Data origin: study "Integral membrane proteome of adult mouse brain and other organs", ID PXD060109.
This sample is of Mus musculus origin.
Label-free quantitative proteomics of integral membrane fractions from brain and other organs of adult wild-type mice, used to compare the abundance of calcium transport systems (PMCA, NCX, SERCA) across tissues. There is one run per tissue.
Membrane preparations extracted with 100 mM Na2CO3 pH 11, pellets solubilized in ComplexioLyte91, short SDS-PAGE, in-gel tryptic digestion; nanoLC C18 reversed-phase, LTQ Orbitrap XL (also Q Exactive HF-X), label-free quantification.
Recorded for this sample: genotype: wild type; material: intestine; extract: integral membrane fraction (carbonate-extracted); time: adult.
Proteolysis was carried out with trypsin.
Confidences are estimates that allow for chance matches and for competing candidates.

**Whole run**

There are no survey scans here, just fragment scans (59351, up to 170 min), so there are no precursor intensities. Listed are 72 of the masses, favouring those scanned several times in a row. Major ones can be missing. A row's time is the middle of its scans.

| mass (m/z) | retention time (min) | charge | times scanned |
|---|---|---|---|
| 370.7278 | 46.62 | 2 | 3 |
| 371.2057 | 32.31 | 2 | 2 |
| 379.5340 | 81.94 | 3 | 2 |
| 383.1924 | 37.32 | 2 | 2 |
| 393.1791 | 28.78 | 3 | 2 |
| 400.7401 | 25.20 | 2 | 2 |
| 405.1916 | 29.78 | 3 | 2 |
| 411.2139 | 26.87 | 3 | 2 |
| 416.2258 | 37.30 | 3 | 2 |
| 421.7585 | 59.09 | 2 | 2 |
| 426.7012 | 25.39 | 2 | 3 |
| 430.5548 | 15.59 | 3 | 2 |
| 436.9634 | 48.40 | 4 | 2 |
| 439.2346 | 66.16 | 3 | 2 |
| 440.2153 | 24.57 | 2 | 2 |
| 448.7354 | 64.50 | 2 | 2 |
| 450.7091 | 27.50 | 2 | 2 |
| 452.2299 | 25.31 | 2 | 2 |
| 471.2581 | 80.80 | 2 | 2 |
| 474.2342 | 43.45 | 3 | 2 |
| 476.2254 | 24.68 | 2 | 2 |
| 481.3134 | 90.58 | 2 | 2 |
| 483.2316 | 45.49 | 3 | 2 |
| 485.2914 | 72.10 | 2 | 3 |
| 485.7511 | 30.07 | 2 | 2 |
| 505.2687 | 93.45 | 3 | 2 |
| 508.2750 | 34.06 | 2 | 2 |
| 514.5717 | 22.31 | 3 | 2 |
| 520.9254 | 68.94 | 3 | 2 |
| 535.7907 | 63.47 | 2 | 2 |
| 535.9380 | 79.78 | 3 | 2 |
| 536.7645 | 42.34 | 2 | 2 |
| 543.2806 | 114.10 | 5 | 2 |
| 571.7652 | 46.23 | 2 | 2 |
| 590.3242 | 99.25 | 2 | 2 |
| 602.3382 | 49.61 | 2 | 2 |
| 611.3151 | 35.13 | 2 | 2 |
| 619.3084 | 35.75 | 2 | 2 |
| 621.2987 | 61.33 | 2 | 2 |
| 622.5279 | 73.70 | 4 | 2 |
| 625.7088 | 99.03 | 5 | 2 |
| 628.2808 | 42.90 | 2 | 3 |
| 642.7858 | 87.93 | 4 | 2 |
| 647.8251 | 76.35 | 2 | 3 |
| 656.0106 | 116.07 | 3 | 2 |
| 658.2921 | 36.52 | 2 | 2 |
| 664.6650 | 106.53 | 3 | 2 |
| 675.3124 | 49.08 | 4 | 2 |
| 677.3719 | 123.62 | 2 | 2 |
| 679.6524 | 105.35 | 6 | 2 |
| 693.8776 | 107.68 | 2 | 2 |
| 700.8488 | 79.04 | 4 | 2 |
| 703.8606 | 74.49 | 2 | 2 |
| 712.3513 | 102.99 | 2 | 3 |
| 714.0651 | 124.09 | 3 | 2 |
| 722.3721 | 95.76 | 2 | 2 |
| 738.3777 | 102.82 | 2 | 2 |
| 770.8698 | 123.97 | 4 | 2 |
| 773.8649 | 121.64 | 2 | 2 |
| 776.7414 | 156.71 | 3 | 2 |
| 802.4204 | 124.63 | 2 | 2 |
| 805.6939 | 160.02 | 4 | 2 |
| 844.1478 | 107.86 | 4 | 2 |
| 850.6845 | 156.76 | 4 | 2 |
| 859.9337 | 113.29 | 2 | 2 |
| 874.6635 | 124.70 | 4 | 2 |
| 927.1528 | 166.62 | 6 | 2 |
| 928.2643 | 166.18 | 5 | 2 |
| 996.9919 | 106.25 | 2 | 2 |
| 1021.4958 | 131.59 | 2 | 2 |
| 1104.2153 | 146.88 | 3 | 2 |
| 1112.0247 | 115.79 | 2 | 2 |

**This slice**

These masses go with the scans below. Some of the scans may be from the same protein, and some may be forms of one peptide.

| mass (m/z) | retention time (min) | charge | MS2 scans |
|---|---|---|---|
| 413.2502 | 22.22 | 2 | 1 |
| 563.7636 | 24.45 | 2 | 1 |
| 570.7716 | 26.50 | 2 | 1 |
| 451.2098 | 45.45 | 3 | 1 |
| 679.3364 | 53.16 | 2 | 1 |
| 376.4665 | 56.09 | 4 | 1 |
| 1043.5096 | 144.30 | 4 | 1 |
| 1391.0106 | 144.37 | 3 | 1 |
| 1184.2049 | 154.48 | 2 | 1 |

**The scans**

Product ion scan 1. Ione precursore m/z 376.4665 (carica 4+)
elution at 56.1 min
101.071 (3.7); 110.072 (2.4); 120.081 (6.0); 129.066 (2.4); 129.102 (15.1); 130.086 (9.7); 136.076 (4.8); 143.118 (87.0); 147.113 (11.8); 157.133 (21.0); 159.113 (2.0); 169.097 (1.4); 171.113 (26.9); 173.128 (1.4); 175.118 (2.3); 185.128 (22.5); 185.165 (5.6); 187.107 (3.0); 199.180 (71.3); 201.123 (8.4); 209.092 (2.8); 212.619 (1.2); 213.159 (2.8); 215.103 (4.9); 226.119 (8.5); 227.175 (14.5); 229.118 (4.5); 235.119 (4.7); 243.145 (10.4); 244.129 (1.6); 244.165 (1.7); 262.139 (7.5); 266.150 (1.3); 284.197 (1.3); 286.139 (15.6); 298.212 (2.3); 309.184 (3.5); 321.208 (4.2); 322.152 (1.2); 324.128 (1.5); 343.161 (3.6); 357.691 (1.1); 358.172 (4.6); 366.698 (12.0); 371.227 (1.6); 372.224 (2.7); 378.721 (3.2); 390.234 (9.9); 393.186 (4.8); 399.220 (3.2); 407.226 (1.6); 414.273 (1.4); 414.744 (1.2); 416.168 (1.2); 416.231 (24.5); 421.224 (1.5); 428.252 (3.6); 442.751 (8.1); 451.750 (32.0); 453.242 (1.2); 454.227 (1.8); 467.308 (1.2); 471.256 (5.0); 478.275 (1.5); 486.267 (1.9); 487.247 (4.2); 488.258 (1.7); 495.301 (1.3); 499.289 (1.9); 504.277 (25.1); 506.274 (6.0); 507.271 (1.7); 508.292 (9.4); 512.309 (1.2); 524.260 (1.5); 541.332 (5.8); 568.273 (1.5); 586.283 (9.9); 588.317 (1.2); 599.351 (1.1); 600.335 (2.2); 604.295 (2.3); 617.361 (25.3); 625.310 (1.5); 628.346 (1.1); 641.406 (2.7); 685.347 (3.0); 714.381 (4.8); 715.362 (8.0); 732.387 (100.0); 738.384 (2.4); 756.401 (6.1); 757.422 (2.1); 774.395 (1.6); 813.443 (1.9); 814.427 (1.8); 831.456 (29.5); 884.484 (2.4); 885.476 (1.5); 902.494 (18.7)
Marked peaks: y1 +K (147.11); y3++ +GL (159.11); y4 +P (414.27); y6 +AR (641.41); y6++ (321.21); y7++ +D (378.72); y9 +GA (884.48); y9++ (442.75); y10++ +L (499.29); b2 +PH (235.12); b3 +S (322.15); b4 +A (393.19); b5 +L (506.27); y1-H2O (129.10); y1-NH3 (130.09); b5-H2O (488.26); a5 (478.28); imm. H (110.07)
Peptide call: PHSALLGADARPGLK, strong

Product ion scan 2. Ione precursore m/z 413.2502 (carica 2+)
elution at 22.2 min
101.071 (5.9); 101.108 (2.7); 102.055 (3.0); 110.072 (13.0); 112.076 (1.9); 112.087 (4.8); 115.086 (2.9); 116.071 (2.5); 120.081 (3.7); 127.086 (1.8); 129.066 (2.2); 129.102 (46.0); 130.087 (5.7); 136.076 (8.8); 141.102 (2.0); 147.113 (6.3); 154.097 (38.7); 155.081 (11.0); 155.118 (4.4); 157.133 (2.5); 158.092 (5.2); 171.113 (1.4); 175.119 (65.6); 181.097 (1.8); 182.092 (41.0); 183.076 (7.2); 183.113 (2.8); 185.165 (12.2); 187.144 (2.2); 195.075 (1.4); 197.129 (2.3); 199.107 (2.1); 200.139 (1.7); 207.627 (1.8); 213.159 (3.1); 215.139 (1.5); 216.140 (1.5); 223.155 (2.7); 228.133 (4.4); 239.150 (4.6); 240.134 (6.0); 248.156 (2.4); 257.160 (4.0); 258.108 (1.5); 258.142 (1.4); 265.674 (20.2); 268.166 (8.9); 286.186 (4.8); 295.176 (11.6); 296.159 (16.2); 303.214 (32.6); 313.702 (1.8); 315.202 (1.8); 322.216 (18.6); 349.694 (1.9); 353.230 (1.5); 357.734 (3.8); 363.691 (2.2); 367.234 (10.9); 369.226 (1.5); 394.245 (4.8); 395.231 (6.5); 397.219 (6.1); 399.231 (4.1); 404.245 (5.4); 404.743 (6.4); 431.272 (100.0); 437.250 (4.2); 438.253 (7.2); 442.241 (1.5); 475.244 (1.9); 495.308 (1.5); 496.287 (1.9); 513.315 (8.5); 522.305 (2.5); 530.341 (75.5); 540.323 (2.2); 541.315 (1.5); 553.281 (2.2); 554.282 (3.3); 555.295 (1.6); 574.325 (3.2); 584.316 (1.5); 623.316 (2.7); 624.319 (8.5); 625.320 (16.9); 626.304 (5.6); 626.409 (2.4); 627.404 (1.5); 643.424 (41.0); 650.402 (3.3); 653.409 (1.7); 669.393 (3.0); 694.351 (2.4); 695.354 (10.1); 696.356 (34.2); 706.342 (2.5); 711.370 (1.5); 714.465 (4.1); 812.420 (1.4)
Marked peaks: y1 +R (175.12); y4 +GKA (431.27); y4++ (216.14); y5 +V (530.34); y5++ (265.67); b2 +TP (199.11); b3 +P (296.16); b4 +V (395.23); y1-NH3 (158.09); y4-NH3++ (207.63); y5-NH3 (513.32); y5-NH3++ (257.16); b2-H2O (181.10); a2 (171.11); a3 (268.17); a4 (367.23); precursor-H2O++ (404.25); imm. K (101.11); imm. R-NH3 (112.09)
Peptide call: TPPVGKAR, weak

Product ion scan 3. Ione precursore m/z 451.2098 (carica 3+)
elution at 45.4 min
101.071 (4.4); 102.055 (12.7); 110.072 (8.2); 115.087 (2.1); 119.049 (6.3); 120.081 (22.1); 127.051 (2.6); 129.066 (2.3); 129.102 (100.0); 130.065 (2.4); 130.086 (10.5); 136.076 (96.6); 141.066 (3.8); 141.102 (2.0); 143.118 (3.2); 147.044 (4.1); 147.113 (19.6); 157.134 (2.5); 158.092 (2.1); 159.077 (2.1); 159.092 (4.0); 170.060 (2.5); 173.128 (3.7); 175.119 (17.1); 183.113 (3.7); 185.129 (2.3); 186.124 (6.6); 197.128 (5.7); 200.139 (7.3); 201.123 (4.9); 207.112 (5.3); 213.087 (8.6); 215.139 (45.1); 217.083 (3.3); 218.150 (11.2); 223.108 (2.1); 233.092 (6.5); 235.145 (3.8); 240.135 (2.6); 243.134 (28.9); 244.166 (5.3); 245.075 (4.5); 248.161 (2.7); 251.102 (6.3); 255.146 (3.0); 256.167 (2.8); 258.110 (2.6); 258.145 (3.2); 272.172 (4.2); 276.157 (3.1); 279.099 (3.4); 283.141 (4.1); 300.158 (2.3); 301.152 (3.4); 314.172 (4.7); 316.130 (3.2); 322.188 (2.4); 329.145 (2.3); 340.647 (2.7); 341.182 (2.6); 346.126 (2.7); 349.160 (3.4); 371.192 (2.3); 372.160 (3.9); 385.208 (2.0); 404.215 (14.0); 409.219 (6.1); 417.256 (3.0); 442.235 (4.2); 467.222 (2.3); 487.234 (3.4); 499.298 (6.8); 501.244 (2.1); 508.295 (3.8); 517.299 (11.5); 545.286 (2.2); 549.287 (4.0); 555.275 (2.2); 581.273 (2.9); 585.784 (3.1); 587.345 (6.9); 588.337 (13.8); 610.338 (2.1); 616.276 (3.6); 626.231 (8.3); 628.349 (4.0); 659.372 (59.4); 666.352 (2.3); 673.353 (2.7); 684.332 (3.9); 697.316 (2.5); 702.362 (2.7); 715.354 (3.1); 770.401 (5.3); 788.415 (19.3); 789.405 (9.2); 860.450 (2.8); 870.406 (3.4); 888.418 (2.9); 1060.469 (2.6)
Marked peaks: none
Peptide call: none found

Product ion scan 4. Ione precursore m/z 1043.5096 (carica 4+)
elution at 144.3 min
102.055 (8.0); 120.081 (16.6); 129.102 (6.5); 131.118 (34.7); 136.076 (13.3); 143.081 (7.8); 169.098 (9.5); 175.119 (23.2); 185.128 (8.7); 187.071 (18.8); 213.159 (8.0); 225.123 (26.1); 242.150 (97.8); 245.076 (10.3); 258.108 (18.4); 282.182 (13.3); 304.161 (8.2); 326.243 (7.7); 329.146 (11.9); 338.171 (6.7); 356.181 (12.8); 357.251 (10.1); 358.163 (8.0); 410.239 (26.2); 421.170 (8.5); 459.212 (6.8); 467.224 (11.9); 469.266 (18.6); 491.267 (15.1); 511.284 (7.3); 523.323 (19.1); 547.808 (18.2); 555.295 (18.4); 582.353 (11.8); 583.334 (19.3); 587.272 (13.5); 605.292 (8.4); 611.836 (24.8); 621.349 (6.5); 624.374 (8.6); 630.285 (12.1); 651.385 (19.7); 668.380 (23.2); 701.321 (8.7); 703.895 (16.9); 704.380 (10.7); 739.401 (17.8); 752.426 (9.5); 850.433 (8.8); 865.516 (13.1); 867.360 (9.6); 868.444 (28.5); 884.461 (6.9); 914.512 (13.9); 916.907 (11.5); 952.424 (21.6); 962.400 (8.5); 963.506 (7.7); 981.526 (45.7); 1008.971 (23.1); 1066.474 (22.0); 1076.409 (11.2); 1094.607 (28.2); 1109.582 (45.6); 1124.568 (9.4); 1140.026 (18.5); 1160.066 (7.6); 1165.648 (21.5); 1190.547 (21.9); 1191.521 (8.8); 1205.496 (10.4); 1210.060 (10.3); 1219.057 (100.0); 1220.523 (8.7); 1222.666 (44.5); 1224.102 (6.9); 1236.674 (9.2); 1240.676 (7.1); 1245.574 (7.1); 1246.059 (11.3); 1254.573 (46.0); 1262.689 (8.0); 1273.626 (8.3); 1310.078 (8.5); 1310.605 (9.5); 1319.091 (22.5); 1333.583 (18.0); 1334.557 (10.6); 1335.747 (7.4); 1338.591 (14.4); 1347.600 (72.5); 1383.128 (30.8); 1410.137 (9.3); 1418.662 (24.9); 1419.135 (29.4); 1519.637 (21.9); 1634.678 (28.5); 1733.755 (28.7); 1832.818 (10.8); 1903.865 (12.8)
Marked peaks: y1 +R (175.12); y2 +E (304.16); y3 +Y (467.22); y4 +Y (630.29); y5 +A (701.32); y7 +C[+57.0215]T (962.40); y9 +EN (1205.50); y10 +K (1333.58); y12 +AD (1519.64); y13 +D (1634.68); y14 +V (1733.76); y14++ (867.36); y15 +V (1832.82); y15++ (916.91); y16 +A (1903.87); y16++ (952.42); y17++ +I (1008.97); y18++ +D (1066.47); y19++ +F (1140.03); y20++ +T (1190.55); y21++ +G (1219.06); y22++ +A (1254.57); y23++ +E (1319.09); y24++ +G (1347.60); y25++ +A (1383.13); y26++ +A (1418.66); y36+++ (1310.61); b2 +LQ (242.15); b4 +PA (410.24); b5 +L (523.32); b6 +Q (651.39); b7 +T (752.43); b8 +L (865.52); b10 +DE (1109.58); b11 +L (1222.67); b12 +L (1335.75); y21-H2O++ (1210.06); y22-H2O++ (1245.57); y22-NH3++ (1246.06); y23-H2O++ (1310.08); y24-H2O++ (1338.59); y26-NH3++ (1410.14); b2-NH3 (225.12); b9-NH3 (963.51); int AA (143.08); int PA (169.10); int AL (185.13); int GE (187.07); int DE (245.08); int AGE (258.11); int PAL (282.18); int AAGE (329.15); int LDE (358.16); int GTFD (421.17); int TLDE (459.21); int PALQT (511.28); int PALQTL (624.37); imm. E (102.06); imm. F (120.08); imm. Y (136.08)
Peptide call: LQPALQTLDELLAAGEAGTFDIAVVDADKENC[+57.0215]TAYYER, very strong

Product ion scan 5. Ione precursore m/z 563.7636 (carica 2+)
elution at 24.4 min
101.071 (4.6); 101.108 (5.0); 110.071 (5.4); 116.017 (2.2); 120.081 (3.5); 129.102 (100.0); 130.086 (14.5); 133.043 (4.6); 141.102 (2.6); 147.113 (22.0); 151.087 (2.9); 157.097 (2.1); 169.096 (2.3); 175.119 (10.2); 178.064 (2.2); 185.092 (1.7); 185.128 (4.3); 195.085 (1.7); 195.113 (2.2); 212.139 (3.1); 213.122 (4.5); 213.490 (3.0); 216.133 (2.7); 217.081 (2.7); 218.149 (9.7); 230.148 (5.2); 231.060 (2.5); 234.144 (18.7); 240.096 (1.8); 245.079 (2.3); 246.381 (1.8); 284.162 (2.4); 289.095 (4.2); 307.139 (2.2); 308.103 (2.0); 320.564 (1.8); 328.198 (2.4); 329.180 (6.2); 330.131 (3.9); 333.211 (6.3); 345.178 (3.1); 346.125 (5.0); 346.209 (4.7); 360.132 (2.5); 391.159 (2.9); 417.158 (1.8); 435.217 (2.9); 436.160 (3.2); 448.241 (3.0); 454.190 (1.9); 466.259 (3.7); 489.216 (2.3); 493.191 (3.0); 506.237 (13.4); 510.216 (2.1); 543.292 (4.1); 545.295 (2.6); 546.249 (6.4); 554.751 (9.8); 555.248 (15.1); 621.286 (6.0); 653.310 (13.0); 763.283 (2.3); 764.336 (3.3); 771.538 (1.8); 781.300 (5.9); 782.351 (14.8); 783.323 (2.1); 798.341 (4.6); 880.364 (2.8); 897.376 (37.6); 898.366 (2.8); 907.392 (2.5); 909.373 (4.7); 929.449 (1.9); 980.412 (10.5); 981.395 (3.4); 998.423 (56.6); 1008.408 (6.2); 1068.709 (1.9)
Marked peaks: y1 +K (147.11); y2 +A (218.15); y3 +Q (346.21); y4 +C[+57.0215] (506.24); y5 +F (653.31); y6 +E (782.35); y7 +D (897.38); y8 +T (998.42); b2 +KT (230.15); b3 +D (345.18); b5 +EF (621.29); b6++ +C[+57.0215] (391.16); b7 +Q (909.37); b8 +A (980.41); y1-H2O (129.10); y1-NH3 (130.09); y3-H2O (328.20); y3-NH3 (329.18); y4-NH3 (489.22); y6-H2O (764.34); y8-NH3 (981.40); b2-H2O (212.14); b2-NH3 (213.12); a1 (101.11); precursor-H2O++ (554.75); precursor-NH3++ (555.25); int TD (217.08); int DE (245.08); int C[+57.0215]Q (289.10); int TDE (346.13); int C[+57.0215]QA (360.13); int TDEF (493.19); imm. Q (101.07); imm. F (120.08); imm. C(cam) (133.04)
Peptide call: KTDEFC[+57.0215]QAK, very strong

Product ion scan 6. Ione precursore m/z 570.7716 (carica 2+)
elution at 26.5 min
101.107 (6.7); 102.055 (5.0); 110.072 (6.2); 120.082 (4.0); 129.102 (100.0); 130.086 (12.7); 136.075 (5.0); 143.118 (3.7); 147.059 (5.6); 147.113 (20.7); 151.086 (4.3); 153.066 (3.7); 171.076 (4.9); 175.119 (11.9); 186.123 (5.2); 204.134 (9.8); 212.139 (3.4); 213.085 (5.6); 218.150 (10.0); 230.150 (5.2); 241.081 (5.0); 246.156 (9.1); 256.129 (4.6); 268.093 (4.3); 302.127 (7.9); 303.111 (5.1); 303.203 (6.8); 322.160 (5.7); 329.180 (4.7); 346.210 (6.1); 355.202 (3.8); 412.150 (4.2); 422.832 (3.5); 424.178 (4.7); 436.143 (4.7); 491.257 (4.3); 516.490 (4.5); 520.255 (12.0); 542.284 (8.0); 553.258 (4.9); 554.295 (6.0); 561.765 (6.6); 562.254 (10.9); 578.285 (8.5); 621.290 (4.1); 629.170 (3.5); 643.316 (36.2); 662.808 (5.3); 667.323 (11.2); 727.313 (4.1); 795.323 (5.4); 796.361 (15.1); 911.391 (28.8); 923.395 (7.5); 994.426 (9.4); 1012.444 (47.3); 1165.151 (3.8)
Relative to scan 5, the neutral mass is about 14.02 Da heavier. Shared peaks include scan 5's b2, b5, y1, y2 and y3. Shifted by that mass: scan 5's b7 to 923.40, b8 to 994.43, y4 to 520.26, y5 to 667.32, y6 to 796.36.
Marked peaks: y1 +K (147.11); y2 +A (218.15); y3 +Q (346.21); y4 +C[+71.0371] (520.26); y5 +F (667.32); y6 +E (796.36); y7 +D (911.39); y8 +T (1012.44); b2 +KT (230.15); b5 +DEF (621.29); b6 +C[+71.0371] (795.32); b7 +Q (923.40); b8 +A (994.43); y1-H2O (129.10); y1-NH3 (130.09); y3-NH3 (329.18); b2-H2O (212.14); a1 (101.11); precursor-H2O++ (561.77); precursor-NH3++ (562.25); int C[+71.0371]Q (303.11); imm. E (102.06); imm. F (120.08)
Peptide call: KTDEFC[+71.0371]QAK, strong

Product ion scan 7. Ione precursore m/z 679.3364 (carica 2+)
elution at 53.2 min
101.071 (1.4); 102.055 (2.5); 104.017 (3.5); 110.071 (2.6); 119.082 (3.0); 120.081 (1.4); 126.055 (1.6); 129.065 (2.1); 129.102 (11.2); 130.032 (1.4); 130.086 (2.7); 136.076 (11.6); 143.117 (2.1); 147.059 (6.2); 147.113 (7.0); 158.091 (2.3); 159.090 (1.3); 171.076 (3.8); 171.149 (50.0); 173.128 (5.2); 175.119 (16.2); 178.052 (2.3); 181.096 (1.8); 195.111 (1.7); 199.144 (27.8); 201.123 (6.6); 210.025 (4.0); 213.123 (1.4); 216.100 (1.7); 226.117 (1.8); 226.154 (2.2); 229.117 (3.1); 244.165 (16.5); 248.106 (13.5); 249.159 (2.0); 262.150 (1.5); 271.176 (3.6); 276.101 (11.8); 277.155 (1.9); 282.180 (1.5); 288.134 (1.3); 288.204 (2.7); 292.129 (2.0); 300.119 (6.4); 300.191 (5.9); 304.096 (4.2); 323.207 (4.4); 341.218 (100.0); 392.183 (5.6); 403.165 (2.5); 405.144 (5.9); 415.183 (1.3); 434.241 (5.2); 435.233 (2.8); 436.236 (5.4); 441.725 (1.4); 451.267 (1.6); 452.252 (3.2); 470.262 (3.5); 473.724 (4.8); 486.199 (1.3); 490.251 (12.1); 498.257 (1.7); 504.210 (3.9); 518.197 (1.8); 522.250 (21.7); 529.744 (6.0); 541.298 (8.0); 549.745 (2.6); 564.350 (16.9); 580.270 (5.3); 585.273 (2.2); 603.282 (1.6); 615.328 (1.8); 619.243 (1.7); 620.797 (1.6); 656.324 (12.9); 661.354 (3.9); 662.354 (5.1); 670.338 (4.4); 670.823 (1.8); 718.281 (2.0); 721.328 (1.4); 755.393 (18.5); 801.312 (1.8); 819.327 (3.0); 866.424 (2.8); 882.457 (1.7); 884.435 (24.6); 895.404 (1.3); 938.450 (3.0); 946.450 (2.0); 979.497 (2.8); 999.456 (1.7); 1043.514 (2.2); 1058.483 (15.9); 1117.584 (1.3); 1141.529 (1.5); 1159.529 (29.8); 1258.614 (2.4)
Marked peaks: y1 +K (147.11); y2 +P (244.17); y3 +P (341.22); y4 +E (470.26); y5 +A (541.30); y6 +D (656.32); y7 +V (755.39); y8 +E (884.44); y9 +C[+71.0371] (1058.48); y9++ (529.74); y10 +T (1159.53); y10++ (580.27); b2 +VV (199.14); b3 +T (300.19); b5 +C[+71.0371]E (603.28); y1-H2O (129.10); y1-NH3 (130.09); y2-H2O (226.15); y3-H2O (323.21); y4-H2O (452.25); y8-H2O (866.42); y10-H2O (1141.53); y11-H2O++ (620.80); b3-H2O (282.18); b5-H2O (585.27); a2 (171.15); precursor-H2O++ (670.34); precursor-NH3++ (670.82); int VT-CO (173.13); int PP (195.11); int VT (201.12); int EV (229.12); int TC[+71.0371]-CO (248.11); int TC[+71.0371] (276.10); int C[+71.0371]E (304.10); int C[+71.0371]EV (403.17); int TC[+71.0371]E (405.14); int EVDA (415.18); int VTC[+71.0371]E (504.21); imm. E (102.06)
Peptide call: VVTC[+71.0371]EVDAEPPK, strong

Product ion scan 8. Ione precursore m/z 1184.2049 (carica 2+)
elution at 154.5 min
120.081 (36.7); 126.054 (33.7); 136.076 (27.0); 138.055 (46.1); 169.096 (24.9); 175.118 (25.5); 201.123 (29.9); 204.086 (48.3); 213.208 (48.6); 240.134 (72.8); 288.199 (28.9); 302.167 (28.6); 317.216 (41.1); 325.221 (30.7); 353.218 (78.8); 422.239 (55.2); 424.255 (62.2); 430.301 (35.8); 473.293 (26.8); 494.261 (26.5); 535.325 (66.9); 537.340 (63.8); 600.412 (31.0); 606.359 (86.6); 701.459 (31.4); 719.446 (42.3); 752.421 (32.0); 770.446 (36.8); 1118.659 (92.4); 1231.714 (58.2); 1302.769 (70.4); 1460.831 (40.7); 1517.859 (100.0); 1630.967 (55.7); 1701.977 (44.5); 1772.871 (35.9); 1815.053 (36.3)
Marked peaks: y3 +LGK (317.22); y4 +L (430.30); y6 +GL (600.41); y7 +T (701.46); y12 (1118.66); y13 +L (1231.71); y14 +A (1302.77); y16 +SA (1460.83); y17 +G (1517.86); y18 +L (1630.97); y19 +A (1701.98); y20 +L (1815.05); b2 +LS (201.12); b6-H2O (535.33); b8-H2O (719.45); int PA (169.10); int PAA (240.13); int IPAA (353.22); int PAALA (424.26); int PAALAL (537.34); imm. F (120.08)
Peptide call: LSIPAALALGSAALGAAFATGLLLGK, strong

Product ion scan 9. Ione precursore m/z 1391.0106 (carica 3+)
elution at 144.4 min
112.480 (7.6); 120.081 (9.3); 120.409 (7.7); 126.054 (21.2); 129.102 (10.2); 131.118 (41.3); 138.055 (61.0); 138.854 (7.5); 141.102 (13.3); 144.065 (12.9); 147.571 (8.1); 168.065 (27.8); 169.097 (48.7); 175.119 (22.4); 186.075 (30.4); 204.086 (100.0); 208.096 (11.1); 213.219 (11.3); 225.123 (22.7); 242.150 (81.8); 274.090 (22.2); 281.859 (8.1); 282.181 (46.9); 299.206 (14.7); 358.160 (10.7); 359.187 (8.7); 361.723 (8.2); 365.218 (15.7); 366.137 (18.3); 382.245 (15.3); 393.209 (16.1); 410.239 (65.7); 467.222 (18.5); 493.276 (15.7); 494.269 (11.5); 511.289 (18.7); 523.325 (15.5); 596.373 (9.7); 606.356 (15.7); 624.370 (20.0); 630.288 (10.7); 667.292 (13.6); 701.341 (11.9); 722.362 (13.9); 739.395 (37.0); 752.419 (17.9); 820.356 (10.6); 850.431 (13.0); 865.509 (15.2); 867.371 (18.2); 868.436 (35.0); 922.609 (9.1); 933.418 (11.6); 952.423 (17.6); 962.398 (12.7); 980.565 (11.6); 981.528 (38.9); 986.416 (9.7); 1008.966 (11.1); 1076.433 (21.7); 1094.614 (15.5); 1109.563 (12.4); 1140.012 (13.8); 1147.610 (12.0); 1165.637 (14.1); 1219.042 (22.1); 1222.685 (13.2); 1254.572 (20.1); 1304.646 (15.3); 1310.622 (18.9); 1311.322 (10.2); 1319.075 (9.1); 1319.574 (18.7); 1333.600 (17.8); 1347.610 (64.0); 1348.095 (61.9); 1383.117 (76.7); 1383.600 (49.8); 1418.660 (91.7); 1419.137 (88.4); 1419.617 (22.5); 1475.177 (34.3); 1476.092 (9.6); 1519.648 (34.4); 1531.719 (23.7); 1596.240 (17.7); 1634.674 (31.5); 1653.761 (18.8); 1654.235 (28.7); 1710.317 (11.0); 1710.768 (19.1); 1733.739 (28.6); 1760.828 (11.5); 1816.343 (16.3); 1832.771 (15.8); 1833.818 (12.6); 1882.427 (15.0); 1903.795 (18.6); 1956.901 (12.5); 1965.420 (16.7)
The same neutral mass as scan 4, at another charge and at about the same time. Shared peaks include scan 4's y19++, y21++, y22++, y23++, y24++, y25++, y26++ and y36+++.
Marked peaks: y1 +R (175.12); y3 +YE (467.22); y4 +Y (630.29); y7 +C[+57.0215]TA (962.40); y8 +N (1076.43); y10 +KE (1333.60); y10++ (667.29); y12 +AD (1519.65); y13 +D (1634.67); y14 +V (1733.74); y14++ (867.37); y16++ +AV (952.42); y17++ +I (1008.97); y19++ +FD (1140.01); y21++ +GT (1219.04); y22++ +A (1254.57); y23++ +E (1319.08); y24++ +G (1347.61); y25++ +A (1383.12); y26++ +A (1418.66); y27++ +L (1475.18); y28++ +L (1531.72); y29++ +E (1596.24); y30++ +D (1653.76); y31++ +L (1710.32); y32++ +T (1760.83); y36++ (1965.42); y36+++ (1310.62); b2 +LQ (242.15); b4 +PA (410.24); b5 +L (523.33); b7 +QT (752.42); b8 +L (865.51); b10 +DE (1109.56); b11 +L (1222.69); y33-NH3++ (1816.34); y36-NH3++ (1956.90); b2-NH3 (225.12); b4-NH3 (393.21); a4 (382.25); int PA-CO (141.10); int PA (169.10); int PAL (282.18); int LDE (358.16); int PALQT (511.29); int PALQTL (624.37); imm. F (120.08); y23++ isotope (1319.57)
Peptide call: LQPALQTLDELLAAGEAGTFDIAVVDADKENC[+57.0215]TAYYER, very strong

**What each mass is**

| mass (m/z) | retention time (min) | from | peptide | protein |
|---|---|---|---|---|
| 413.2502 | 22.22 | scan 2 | TPPVGKAR (only a guess) | - |
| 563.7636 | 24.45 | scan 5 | KTDEFC[+57.0215]QAK | Lemd2 |
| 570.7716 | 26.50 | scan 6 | KTDEFC[+71.0371]QAK | Lemd2 |
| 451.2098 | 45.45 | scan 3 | unknown | - |
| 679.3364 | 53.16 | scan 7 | VVTC[+71.0371]EVDAEPPK | Comtd1 |
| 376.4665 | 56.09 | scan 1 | PHSALLGADARPGLK | Lemd2 |
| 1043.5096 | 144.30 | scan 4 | LQPALQTLDELLAAGEAGTFDIAVVDADKENC[+57.0215]TAYYER | Comtd1 |
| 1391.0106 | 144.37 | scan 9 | LQPALQTLDELLAAGEAGTFDIAVVDADKENC[+57.0215]TAYYER | Comtd1 |
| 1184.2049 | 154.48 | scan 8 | LSIPAALALGSAALGAAFATGLLLGK | Comtd1 |

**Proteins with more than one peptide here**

- Scans 1, 5 and 6: 2 peptides of LEM domain-containing protein 2 (Lemd2, Q6DVA0). These scans cover residues 180-194 and 264-272 of its 511 residues.
- Scans 4, 7, 8 and 9: 3 peptides of Catechol O-methyltransferase domain-containing protein 1 (Comtd1, Q8BIG7). These scans cover residues 8-33, 130-141 and 160-197 of its 262 residues.